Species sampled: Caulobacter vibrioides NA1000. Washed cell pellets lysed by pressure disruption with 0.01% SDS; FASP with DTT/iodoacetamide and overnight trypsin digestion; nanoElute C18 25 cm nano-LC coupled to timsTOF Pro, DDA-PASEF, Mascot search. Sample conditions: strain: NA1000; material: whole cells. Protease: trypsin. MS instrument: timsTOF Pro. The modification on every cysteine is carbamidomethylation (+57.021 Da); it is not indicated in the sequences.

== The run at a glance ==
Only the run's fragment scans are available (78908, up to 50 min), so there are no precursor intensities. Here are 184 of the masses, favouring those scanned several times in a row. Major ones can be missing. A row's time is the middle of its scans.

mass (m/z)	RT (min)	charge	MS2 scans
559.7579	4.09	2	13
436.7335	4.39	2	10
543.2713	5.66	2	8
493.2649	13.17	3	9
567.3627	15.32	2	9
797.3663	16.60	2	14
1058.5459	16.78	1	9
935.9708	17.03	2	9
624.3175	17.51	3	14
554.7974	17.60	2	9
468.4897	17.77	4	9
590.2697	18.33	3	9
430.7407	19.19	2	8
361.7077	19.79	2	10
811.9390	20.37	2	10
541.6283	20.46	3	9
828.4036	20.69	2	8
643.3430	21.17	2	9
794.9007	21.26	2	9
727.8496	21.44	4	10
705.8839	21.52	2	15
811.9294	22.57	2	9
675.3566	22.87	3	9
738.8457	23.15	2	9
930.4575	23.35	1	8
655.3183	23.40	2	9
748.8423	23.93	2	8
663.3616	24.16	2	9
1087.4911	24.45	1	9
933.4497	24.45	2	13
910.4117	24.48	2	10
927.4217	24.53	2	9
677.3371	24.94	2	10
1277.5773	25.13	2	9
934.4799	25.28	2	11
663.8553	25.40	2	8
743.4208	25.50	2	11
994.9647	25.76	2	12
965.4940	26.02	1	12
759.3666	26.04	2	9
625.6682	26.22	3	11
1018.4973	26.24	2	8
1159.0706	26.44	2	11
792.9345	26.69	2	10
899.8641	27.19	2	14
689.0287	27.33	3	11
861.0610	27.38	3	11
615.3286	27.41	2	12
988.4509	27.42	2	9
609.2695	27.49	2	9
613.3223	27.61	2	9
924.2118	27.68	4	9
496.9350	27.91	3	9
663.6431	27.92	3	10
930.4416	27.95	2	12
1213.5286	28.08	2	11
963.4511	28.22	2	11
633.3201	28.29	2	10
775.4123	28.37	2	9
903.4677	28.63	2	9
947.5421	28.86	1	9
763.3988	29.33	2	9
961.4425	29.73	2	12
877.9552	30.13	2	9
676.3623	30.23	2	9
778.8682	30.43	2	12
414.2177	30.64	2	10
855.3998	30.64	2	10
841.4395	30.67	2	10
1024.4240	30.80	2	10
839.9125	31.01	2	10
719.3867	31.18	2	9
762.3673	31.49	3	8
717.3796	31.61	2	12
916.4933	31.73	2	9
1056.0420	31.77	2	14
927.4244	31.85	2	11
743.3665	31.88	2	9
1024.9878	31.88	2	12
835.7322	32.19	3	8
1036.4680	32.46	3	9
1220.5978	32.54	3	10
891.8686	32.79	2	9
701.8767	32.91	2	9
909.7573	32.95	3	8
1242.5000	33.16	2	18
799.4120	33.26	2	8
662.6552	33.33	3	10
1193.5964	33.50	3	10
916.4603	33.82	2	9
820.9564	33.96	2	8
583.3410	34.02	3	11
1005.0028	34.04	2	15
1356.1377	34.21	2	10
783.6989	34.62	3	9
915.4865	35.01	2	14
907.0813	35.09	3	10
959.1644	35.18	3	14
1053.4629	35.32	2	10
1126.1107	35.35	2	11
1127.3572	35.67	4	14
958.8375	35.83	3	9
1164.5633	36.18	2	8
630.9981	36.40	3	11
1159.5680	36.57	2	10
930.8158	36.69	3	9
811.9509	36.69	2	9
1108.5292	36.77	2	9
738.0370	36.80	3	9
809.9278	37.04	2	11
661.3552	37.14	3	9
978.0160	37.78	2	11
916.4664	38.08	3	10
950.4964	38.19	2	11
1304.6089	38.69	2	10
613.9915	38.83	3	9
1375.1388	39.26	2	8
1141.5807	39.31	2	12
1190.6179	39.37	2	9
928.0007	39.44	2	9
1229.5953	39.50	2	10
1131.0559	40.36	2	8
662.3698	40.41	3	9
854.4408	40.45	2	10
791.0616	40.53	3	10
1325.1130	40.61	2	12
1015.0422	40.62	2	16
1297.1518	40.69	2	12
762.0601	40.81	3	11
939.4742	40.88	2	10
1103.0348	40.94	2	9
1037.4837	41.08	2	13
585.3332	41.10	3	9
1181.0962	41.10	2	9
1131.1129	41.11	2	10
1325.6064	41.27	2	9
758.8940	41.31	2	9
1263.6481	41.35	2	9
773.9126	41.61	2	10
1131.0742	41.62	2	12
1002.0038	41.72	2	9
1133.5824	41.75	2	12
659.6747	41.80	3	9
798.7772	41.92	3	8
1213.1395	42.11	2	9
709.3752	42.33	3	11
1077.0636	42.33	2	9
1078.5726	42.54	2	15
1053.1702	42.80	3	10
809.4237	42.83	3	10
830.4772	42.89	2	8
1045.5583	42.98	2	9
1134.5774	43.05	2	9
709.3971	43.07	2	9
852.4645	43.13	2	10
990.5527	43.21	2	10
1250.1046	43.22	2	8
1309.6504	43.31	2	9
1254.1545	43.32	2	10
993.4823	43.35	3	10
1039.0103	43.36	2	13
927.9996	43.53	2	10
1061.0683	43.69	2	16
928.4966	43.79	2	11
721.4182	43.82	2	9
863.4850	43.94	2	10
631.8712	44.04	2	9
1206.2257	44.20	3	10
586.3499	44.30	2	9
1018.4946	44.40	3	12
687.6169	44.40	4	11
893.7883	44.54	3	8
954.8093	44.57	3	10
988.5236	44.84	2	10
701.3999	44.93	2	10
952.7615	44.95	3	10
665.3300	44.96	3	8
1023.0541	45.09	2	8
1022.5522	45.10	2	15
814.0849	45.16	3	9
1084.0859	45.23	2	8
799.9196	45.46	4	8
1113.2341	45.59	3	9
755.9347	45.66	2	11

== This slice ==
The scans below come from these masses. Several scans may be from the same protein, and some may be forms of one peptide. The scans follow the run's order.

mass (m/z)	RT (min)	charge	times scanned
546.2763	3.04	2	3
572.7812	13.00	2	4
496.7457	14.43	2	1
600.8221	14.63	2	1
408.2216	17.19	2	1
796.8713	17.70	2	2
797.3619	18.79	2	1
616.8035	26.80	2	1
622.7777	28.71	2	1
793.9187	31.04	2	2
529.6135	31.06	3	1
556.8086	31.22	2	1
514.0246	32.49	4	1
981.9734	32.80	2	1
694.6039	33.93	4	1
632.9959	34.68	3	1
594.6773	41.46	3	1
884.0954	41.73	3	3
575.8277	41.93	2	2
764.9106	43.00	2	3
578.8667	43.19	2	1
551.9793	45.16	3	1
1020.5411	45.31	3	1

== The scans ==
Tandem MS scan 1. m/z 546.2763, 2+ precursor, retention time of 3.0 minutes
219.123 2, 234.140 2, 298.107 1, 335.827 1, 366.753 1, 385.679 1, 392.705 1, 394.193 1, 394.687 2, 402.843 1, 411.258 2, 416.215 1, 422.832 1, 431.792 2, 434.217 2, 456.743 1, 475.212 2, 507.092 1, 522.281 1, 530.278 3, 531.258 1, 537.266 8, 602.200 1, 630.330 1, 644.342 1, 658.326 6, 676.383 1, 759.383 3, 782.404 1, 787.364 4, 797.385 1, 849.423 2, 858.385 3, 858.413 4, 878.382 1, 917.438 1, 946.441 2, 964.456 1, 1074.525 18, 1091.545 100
ID: RSSAGAQEASK, probability 90%
What each peak is: b8-17^2 385.68; b8^2 394.19; y4-18 416.22; y4 434.22; b6 530.28; parent-18^2 537.27; a7 630.33; b7 658.33; b8 787.36; b9 858.41; y10-18 917.44; parent 1091.55

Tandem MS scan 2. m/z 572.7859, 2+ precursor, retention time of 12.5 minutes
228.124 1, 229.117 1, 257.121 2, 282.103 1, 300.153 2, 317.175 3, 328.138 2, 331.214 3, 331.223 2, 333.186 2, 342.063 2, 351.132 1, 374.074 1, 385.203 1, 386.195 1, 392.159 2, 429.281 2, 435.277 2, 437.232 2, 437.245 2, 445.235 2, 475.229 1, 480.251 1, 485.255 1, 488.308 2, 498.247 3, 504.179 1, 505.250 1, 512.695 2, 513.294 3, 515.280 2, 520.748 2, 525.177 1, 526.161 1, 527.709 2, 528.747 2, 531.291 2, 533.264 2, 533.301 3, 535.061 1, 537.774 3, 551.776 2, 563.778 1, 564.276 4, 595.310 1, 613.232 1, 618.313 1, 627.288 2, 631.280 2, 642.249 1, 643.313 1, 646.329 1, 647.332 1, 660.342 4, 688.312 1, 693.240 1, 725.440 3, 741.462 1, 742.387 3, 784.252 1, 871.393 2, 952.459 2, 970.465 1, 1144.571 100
ID: ANAEVEAERR, probability 90%
What each peak is: b3 257.12; y2 331.22; y8^2 480.25; y4-18 513.29; y9-17^2 528.75; y4 531.29; parent-18^2 563.78; parent-17^2 564.28; y5-17 643.31; y5 660.34; y6-17 742.39; b9-18 952.46; b9 970.47; parent 1144.57

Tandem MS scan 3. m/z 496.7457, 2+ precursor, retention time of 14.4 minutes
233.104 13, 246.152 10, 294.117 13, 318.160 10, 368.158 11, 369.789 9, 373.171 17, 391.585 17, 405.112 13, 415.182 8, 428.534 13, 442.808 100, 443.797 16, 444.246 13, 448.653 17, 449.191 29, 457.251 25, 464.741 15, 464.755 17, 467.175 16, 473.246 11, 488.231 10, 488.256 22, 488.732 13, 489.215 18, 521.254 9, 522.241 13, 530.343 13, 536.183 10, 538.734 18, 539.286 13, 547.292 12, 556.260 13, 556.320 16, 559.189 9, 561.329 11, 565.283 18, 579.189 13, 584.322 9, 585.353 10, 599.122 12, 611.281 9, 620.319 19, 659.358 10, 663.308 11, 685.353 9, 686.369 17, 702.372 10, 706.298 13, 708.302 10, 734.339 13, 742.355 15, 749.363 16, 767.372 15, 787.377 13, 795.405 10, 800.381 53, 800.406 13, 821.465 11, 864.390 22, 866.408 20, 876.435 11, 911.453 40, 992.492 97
ID: KDEVGAM(+15.99)AR, probability 90%
What each peak is: y2 246.15; b3 373.17; y5-64 457.25; parent-17^2 488.23; y5 521.25; y6-64 556.32; y6 620.32; y7 749.36; y8 864.39

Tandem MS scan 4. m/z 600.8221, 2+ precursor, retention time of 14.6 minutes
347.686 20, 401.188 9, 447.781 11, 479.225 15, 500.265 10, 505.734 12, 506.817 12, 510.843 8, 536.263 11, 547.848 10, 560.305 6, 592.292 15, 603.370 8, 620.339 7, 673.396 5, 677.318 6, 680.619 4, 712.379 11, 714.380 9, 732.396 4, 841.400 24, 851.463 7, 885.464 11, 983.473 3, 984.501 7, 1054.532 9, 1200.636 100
ID: RNQELAEAAAK, probability 99%
What each peak is: b6-18^2 347.69; y6 560.31; y7 673.40; b6 712.38; b7 841.40; b9 983.47; b10 1054.53; parent 1200.64

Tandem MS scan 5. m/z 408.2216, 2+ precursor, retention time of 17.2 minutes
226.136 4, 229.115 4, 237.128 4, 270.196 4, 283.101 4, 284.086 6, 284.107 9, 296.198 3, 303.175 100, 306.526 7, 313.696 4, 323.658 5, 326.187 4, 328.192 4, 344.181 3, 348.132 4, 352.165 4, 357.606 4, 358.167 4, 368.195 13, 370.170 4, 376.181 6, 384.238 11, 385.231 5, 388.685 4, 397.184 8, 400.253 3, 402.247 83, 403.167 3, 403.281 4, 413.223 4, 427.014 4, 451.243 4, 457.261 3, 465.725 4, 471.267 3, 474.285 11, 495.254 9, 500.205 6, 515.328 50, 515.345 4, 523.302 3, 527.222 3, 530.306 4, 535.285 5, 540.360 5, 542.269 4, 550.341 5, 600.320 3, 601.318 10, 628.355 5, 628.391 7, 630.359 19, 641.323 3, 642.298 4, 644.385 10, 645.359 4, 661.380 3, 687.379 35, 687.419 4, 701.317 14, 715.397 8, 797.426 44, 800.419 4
ID: QGDLVGAR, probability 99%
What each peak is: b3-18 283.10; b3-17 284.09; y3 303.18; y4-18 384.24; y4 402.25; b5-18 495.25; y5 515.33; y6 630.36; b7 641.32; y7 687.38

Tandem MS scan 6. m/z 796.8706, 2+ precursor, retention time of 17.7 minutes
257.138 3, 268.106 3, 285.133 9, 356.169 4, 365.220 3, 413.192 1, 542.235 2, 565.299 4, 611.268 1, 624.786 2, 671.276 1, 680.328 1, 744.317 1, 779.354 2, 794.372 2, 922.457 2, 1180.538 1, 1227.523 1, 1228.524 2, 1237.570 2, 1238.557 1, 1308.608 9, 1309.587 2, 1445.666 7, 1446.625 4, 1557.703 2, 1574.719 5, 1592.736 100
ID: FHAGEEKNDAEFAK, probability 99%
What each peak is: a2 257.14; b2 285.13; b3 356.17; y3 365.22; b4 413.19; b5 542.24; y5 565.30; b6 671.28; y6 680.33; y7 794.37; y8 922.46; y10 1180.54; b11 1228.52; y11 1237.57; y12 1308.61; y13 1445.67; b13 1446.63; parent 1592.74

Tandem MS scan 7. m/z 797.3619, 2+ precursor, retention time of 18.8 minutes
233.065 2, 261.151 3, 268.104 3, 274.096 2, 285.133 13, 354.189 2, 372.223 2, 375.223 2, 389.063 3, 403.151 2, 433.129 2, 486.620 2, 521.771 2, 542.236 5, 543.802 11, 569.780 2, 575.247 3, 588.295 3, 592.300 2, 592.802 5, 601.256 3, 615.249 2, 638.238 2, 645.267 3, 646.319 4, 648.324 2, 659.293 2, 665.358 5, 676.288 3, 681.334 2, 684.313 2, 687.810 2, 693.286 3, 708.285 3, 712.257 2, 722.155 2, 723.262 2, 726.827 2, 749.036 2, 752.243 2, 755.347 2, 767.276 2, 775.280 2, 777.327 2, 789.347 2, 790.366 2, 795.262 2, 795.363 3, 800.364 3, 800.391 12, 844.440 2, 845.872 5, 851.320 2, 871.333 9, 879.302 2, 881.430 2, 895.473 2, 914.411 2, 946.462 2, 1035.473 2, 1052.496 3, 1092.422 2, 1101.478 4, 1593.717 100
ID: no peptide assigned

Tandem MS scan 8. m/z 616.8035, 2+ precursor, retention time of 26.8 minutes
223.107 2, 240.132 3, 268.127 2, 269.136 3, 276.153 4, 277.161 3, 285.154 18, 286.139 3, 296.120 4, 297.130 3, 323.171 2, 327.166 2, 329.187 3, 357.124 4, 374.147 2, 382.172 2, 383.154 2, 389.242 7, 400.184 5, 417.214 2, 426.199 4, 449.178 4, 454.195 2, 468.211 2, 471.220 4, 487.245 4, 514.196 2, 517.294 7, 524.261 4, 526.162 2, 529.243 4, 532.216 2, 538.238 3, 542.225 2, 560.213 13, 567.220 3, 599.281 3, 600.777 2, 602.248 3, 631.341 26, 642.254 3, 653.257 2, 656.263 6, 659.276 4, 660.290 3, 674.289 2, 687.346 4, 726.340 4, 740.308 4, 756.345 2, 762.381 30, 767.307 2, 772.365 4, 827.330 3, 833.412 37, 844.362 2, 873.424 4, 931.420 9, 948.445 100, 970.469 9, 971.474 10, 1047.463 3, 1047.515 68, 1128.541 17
ID: NAVDAMNQIEK, probability 99%
What each peak is: b3-17 268.13; y2 276.15; b3 285.15; int. AVD 286.14; int. MNQ 374.15; b4-18 382.17; b4-17 383.15; y3 389.24; b4 400.18; y7^2 417.21; b5-17 454.20; b5 471.22; y4 517.29; y9^2 524.26; y5 631.34; y6 762.38; b8-17 827.33; y7 833.41; b8 844.36; y8-17 931.42; y8 948.45; y9 1047.52

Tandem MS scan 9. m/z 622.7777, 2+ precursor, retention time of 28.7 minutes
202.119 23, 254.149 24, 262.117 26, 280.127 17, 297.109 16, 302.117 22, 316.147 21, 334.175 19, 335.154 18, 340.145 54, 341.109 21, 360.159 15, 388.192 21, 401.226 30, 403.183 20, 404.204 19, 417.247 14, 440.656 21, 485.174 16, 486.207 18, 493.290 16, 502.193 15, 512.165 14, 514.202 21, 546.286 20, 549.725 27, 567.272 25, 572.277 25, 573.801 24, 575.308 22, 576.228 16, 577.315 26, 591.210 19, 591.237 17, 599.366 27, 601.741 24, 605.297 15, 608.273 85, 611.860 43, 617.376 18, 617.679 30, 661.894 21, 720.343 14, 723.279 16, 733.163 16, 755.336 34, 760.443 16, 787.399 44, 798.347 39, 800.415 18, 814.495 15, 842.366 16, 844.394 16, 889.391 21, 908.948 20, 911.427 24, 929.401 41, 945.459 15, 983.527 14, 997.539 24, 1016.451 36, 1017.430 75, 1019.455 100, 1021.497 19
ID: not identified

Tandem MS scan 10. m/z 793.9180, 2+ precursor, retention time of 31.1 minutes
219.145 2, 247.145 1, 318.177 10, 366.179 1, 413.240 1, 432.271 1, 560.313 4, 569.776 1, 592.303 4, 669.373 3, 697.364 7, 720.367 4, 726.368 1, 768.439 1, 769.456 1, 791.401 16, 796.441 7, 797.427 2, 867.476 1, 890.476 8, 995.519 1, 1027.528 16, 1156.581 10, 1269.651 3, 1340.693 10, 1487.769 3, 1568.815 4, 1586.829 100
ID: VFALEHVAQTTASGR, probability 99%
What each peak is: b2 247.15; b3 318.18; int. EHV 366.18; b5 560.31; y11-18^2 569.78; y6 592.30; a6 669.37; b6 697.36; y7 720.37; a7 768.44; y8 791.40; b7 796.44; b8 867.48; y9 890.48; b9 995.52; y10 1027.53; y11 1156.58; y12 1269.65; y13 1340.69; y14 1487.77; parent 1586.83

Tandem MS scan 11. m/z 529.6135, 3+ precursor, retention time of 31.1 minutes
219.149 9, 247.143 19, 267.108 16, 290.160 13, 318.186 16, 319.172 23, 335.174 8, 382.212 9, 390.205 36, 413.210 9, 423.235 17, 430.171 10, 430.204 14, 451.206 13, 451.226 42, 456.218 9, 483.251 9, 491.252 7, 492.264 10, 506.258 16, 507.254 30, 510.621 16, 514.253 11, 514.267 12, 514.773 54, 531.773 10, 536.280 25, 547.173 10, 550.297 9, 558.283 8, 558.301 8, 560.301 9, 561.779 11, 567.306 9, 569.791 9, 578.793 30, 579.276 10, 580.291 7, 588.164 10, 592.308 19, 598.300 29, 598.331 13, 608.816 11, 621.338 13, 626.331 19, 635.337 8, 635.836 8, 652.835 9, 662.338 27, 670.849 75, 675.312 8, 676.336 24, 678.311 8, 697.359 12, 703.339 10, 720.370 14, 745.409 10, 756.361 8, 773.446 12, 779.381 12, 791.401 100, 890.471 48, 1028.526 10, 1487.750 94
The same neutral mass as scan 10, at another charge and at about the same time. Recurring here: scan 10's b3, b5, b6, y6, y7, y8, y9 and y14.
ID: VFALEHVAQTTASGR, probability 99%
What each peak is: a2 219.15; b2 247.14; int. EH 267.11; b3 318.19; y3 319.17; y4 390.21; int. ALEH 451.23; y5 491.25; y10^2 514.27; b5 560.30; y11-18^2 569.79; y11^2 578.79; y6 592.31; b12-17^2 626.33; y12^2 635.34; y12^2+i 635.84; y13-17^2 662.34; y13^2 670.85; b6 697.36; y7-17 703.34; y7 720.37; y8 791.40; y9 890.47; y14 1487.75

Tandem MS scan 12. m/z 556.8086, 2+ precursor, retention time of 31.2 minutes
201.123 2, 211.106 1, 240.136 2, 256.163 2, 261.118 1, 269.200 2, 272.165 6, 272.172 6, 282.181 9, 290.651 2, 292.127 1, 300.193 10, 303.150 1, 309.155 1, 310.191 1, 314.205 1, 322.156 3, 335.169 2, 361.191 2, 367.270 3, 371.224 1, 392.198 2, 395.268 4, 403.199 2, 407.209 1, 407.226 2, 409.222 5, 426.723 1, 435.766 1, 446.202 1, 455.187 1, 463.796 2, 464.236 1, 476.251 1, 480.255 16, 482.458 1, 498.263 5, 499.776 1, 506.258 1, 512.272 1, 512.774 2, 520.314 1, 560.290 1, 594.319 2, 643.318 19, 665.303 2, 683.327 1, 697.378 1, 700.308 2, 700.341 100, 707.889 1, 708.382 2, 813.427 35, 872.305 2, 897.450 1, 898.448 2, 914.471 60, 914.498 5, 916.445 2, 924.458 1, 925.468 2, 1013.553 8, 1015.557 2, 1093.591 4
ID: VVTIGYAAYR, probability 99%
What each peak is: int. VT 201.12; b3-18 282.18; int. GYA 292.13; b3 300.19; int. VTI 314.21; y3-17 392.20; b4-18 395.27; y3 409.22; y4 480.26; y9-18^2 498.26; y5 643.32; y6 700.34; y7 813.43; y8-17 897.45; y8 914.47; y9 1013.55

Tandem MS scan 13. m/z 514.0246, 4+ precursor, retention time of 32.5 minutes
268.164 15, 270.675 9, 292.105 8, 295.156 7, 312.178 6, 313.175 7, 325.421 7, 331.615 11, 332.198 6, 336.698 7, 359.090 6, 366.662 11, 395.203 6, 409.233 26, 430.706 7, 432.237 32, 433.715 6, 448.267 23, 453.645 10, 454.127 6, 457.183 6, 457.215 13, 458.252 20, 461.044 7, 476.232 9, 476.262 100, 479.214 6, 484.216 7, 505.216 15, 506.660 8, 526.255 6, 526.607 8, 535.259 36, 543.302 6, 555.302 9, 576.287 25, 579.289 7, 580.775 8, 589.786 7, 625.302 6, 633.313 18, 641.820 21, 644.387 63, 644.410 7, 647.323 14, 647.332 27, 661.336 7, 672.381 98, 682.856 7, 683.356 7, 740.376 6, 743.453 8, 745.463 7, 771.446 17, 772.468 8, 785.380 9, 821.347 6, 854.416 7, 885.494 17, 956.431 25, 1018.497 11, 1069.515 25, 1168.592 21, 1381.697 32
ID: RAFTPVVNVIGDHATYHR, probability 99%
What each peak is: y2-17 295.16; y2 312.18; b6^2 336.70; a4 448.27; b4-18 458.25; b4 476.26; y9-18^2 526.26; y14^3 526.61; y9^2 535.26; b5-18 555.30; y4 576.29; y11-17^2 633.31; y11^2 641.82; a6 644.39; y5 647.32; b6 672.38; a7 743.45; b7 771.45; b8 885.49; y8 956.43; y9 1069.52; y10 1168.59; y12 1381.70

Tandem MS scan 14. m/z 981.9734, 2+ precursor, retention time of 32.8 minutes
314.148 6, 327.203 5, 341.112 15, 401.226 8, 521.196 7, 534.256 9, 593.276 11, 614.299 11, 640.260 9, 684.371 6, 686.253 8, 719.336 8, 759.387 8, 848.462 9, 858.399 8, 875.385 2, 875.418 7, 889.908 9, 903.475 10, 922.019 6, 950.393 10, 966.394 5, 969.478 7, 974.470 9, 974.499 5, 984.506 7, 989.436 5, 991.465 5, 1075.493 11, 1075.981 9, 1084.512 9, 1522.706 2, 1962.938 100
ID: ALAANGDVYVN(+0.98)DAFSAAHR, probability 75%
What each peak is: b4 327.20; y7 759.39; b9-17 858.40; b9 875.42; y17^2 889.91; b10 974.50; y9 989.44; y14 1522.71; parent 1962.94

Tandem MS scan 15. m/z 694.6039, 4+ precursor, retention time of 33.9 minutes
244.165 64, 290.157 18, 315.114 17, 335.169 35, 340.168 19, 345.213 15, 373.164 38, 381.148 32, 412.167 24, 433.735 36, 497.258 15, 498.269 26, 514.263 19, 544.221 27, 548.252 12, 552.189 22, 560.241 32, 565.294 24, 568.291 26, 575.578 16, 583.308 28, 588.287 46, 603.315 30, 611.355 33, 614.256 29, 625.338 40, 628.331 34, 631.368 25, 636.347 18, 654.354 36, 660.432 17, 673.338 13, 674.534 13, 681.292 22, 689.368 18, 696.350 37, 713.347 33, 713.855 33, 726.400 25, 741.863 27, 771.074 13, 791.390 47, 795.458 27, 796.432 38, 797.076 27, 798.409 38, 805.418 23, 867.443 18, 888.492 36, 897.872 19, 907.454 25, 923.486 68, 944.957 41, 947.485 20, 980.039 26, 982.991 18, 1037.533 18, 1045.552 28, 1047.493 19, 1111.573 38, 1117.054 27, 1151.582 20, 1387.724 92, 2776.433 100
ID: MAGKPACTLLHLGPGYANGAANLHNAR, probability 90%
What each peak is: y8^2 433.74; y4 497.26; y14^2 713.35; y14^2+i 713.86; y15^2 741.86; y16^2 798.41; y9 923.49; y10 1037.53

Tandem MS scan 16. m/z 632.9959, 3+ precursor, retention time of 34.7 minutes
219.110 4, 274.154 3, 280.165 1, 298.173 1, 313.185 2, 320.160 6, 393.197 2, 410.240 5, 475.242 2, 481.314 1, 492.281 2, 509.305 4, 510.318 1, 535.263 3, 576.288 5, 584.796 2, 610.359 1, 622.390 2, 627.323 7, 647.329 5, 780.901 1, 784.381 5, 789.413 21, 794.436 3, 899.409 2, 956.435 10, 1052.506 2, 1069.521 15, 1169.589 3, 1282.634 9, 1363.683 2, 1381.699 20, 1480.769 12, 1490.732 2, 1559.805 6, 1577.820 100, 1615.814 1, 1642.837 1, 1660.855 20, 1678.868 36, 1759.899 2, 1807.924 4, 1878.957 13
Compared with scan 13, this peptide measures about 156.10 Da lighter. The peaks in common include that scan's y4, y5, y8, y9, y9^2 and y12. Shifted by that mass: scan 13's b4 to 320.16 (b3 here).
ID: AFTPVVNVIGDHATYHR, probability 99%
What each peak is: b2 219.11; int. VVN 313.19; b3 320.16; int. PVVN 410.24; y3 475.24; int. PVVNV 509.31; y9^2 535.26; y4 576.29; y10^2 584.80; int. PVVNVI 622.39; parent-17^3 627.32; y5 647.33; y14-17^2 780.90; y6 784.38; y14^2 789.41; y7 899.41; y8 956.44; y9 1069.52; y11 1282.63; y12-18 1363.68; y12 1381.70; y13 1480.77; y14-18 1559.81; y14 1577.82; y15-18 1660.86; y15 1678.87; y16-18 1807.92

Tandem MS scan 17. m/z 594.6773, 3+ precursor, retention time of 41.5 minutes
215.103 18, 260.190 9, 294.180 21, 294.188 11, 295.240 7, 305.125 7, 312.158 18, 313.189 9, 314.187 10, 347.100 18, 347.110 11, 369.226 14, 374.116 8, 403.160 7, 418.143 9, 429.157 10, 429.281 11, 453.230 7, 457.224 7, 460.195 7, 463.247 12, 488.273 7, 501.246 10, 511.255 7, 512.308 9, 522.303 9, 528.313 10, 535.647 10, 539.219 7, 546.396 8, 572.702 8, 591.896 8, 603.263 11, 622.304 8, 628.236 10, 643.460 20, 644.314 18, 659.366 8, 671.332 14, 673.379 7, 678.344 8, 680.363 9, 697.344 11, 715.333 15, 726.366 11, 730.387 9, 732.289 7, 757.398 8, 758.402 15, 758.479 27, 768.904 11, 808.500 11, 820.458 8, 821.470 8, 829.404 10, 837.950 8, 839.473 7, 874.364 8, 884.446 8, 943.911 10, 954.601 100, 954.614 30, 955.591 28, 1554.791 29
ID: AAGCELLLPVDVVVAKK, probability 90%
What each peak is: int. PVD 312.16; int. GCE 347.10; int. AGCE 418.14; y8^2 429.28; y14^3 528.31; y6 643.46; b7-18 697.34; b7 715.33; y7 758.48; y9 954.60

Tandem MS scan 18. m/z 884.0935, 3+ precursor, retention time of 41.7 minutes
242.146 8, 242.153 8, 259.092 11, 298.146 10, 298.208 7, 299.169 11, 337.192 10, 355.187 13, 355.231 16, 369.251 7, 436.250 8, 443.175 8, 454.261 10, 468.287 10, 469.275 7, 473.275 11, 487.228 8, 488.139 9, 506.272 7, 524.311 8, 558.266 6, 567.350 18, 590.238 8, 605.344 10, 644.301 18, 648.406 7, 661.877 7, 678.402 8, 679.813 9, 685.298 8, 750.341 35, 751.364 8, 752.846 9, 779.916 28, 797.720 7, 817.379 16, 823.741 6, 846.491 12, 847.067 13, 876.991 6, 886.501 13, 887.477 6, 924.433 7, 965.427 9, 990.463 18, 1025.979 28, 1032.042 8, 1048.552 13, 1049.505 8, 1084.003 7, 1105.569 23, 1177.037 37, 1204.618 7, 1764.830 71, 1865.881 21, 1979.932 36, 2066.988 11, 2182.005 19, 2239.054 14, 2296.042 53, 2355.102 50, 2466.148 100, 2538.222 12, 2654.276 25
ID: LAIGGGMANTFLFAQGHDVGGSLCEK, probability 90%
What each peak is: b3 298.21; int. AIGG 299.17; b4 355.23; b6 469.28; y7 750.34; y14^2 752.85; y17-18^2 924.43; y18^2 990.46; y19^2 1025.98; y23^2 1177.04; y16 1764.83; y17 1865.88; y18 1979.93; y20 2182.01; y21 2239.05; y22 2296.04; y24 2466.15

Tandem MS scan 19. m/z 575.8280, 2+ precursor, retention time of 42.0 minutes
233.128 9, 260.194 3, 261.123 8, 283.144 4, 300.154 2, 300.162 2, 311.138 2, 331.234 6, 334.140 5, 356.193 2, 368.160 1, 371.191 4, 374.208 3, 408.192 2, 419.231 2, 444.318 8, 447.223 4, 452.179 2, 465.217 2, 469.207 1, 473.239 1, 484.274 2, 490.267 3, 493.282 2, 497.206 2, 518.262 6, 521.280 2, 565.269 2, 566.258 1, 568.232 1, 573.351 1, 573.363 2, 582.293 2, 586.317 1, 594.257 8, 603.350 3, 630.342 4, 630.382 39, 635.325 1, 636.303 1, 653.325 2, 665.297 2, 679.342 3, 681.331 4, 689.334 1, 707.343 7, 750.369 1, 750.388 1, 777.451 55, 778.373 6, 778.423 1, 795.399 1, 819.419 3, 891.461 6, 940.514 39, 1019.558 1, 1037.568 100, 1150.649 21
ID: LPYFGELALK, probability 99%
What each peak is: int. PY-28 233.13; y2 260.19; int. PY 261.12; int. YF-28 283.14; int. GEL 300.15; int. YF 311.14; y3 331.23; int. FGE 334.14; b3-18 356.19; int. YFG 368.16; int. GELA 371.19; b3 374.21; int. PYF 408.19; y4 444.32; int. FGEL 447.22; a4 493.28; int. YFGE 497.21; b4 521.28; y5 573.36; int. PYFGE 594.26; y6 630.38; a6 679.34; b6-18 689.33; b6 707.34; y7 777.45; b8 891.46; y8 940.51; y9-18 1019.56; y9 1037.57; parent 1150.65

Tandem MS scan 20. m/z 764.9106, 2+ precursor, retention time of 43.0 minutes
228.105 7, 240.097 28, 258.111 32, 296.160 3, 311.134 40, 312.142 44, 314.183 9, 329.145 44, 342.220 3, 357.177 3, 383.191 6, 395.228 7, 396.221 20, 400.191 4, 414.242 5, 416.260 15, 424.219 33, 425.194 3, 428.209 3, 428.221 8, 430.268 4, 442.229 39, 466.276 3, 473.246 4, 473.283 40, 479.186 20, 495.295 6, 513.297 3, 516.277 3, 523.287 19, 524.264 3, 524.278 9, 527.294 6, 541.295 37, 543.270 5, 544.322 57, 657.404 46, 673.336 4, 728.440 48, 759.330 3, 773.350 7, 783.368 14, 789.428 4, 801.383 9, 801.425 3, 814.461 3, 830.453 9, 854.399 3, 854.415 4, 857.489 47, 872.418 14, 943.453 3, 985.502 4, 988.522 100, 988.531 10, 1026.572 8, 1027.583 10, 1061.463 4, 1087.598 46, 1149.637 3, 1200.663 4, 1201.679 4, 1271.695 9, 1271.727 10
ID: EQALVMEAIAGGLAR, probability 99%
What each peak is: b2-18 240.10; b2 258.11; b3-18 311.13; b3 329.15; y4 416.26; b4-18 424.22; b4 442.23; int. LVME 473.25; y5 473.28; b5-18 523.29; b5-17 524.28; y6-17 527.29; b5 541.30; y6 544.32; y7 657.40; y8 728.44; b7-18 783.37; b7 801.38; b8-18 854.42; y9 857.49; b8 872.42; b9 985.50; y10 988.52; y11 1087.60; y12 1200.66; y13 1271.73

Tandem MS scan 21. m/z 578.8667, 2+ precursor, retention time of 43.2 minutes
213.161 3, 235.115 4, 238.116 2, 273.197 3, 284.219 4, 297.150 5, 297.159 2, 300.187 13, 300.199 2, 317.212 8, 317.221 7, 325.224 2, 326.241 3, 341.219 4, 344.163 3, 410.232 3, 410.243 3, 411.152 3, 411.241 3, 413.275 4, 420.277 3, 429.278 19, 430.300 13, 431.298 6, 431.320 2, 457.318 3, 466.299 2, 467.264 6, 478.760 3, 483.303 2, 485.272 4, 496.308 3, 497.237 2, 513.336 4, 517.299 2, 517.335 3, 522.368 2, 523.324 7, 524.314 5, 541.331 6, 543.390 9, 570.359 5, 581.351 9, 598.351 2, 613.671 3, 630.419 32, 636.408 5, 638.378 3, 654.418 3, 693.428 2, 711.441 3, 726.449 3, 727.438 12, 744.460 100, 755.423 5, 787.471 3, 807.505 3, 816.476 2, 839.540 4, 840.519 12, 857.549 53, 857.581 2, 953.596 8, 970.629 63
ID: SVLLNSIIGLK, probability 99%
What each peak is: int. VL 213.16; b3 300.19; y3 317.22; int. VLL 326.24; int. LLN 341.22; b4 413.28; y8-18^2 420.28; y8^2 429.28; y4 430.30; y5 543.39; parent-17^2 570.36; y6 630.42; y7-18 726.45; b7 727.44; y7 744.46; y8-18 839.54; b8 840.52; y8 857.55; y9-17 953.60; y9 970.63

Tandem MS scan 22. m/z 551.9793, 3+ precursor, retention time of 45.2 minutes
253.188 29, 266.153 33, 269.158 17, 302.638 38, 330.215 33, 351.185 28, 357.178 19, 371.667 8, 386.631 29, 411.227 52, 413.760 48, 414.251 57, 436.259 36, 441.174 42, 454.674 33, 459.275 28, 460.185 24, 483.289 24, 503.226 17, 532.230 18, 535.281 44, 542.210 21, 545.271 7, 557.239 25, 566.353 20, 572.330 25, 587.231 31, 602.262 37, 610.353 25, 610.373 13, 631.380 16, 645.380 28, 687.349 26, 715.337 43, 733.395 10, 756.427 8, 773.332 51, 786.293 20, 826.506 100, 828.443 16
ID: AAGCELLLPVDVVVAK, probability 90%
What each peak is: int. PVDV 411.23; y8^2 413.76; int. GCEL 460.19; b6 602.26; a7 687.35; b7 715.34; y14^2 756.43; y8 826.51; b8 828.44

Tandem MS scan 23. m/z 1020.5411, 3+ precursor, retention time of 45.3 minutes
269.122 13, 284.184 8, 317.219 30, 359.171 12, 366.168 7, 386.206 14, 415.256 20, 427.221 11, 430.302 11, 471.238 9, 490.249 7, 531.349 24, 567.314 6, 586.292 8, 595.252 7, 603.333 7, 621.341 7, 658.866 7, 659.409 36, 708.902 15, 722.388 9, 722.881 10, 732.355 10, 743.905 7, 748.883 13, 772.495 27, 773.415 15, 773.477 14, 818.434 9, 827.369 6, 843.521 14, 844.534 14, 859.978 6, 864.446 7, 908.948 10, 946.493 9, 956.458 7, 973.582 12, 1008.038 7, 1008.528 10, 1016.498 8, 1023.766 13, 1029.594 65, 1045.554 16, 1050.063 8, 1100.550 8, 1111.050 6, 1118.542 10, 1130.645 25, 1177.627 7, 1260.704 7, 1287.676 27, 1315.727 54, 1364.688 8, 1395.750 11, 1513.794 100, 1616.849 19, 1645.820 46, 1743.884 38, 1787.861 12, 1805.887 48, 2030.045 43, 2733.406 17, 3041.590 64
ID: TLISTSSQQVNQGVAMVGQTGEALQTIVAK, probability 99%
What each peak is: y3 317.22; int. VGQT 386.21; b4 415.26; y4 430.30; y5 531.35; b6 603.33; y12-17^2 621.34; y6 659.41; y7 772.50; y15^2 773.42; b8 818.43; y8 843.52; b9 946.49; y20^2 1008.04; y10 1029.59; b10 1045.55; y11 1130.65; b12 1287.68; y13 1315.73; y16 1616.85; b16 1645.82

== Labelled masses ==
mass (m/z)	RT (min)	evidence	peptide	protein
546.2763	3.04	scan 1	RSSAGAQEASK	Methyl-accepting chemotaxis protein (A0A0H3C535)
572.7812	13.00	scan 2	ANAEVEAERR	Methyl-accepting chemotaxis protein (A0A0H3C535)
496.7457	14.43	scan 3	KDEVGAM(+15.99)AR	Methyl-accepting chemotaxis protein (A0A0H3C535)
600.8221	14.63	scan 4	RNQELAEAAAK	Methyl-accepting chemotaxis protein (A0A0H3C535)
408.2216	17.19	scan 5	QGDLVGAR	3-methylmercaptopropionyl-CoA dehydrogenase (A0A0H3CCF5)
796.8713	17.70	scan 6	FHAGEEKNDAEFAK	pgk
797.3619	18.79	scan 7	no label	-
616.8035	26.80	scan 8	NAVDAMNQIEK	Methyl-accepting chemotaxis protein (A0A0H3C535)
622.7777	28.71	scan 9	no label	-
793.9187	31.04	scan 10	VFALEHVAQTTASGR	RHH DNA-binding protein (A0A0H3C8C6)
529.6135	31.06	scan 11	VFALEHVAQTTASGR	RHH DNA-binding protein (A0A0H3C8C6)
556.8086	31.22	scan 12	VVTIGYAAYR	Methyl-accepting chemotaxis protein (A0A0H3C535)
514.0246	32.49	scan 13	RAFTPVVNVIGDHATYHR	Acetolactate synthase (A0A0H3C5S6)
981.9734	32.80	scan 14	ALAANGDVYVN(+0.98)DAFSAAHR (uncertain)	pgk, if the peptide is right
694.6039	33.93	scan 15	MAGKPACTLLHLGPGYANGAANLHNAR	Acetolactate synthase (A0A0H3C5S6)
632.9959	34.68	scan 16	AFTPVVNVIGDHATYHR	Acetolactate synthase (A0A0H3C5S6)
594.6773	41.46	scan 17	AAGCELLLPVDVVVAKK	pgk
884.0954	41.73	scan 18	LAIGGGMANTFLFAQGHDVGGSLCEK	pgk
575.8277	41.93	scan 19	LPYFGELALK	Acetolactate synthase (A0A0H3C5S6)
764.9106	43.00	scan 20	EQALVMEAIAGGLAR	Methyl-accepting chemotaxis protein (A0A0H3C535)
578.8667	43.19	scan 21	SVLLNSIIGLK	ABC transporter ATP-binding protein (A0A0H3C8Z9)
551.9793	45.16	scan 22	AAGCELLLPVDVVVAK	pgk
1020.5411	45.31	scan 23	TLISTSSQQVNQGVAMVGQTGEALQTIVAK	Methyl-accepting chemotaxis protein (A0A0H3C535)

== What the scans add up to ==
- Scans 1, 2, 3, 4, 8, 12, 20 and 23: 8 peptides of Methyl-accepting chemotaxis protein (CCNA_00348, A0A0H3C535). These scans cover residues 62-71, 242-250, 272-307, 394-404, 422-432 and 495-524 of its 667 residues.
- Scans 6, 17, 18 and 22: 4 peptides of Phosphoglycerate kinase (pgk, B8H4J9). These scans cover residues 119-132, 215-240 and 255-271 of its 396 residues. Scan 14 may belong here too.
- Scans 13, 15, 16 and 19: 4 peptides of Acetolactate synthase (CCNA_00397, A0A0H3C5S6). These scans cover residues 61-105 and 248-257 of its 512 residues.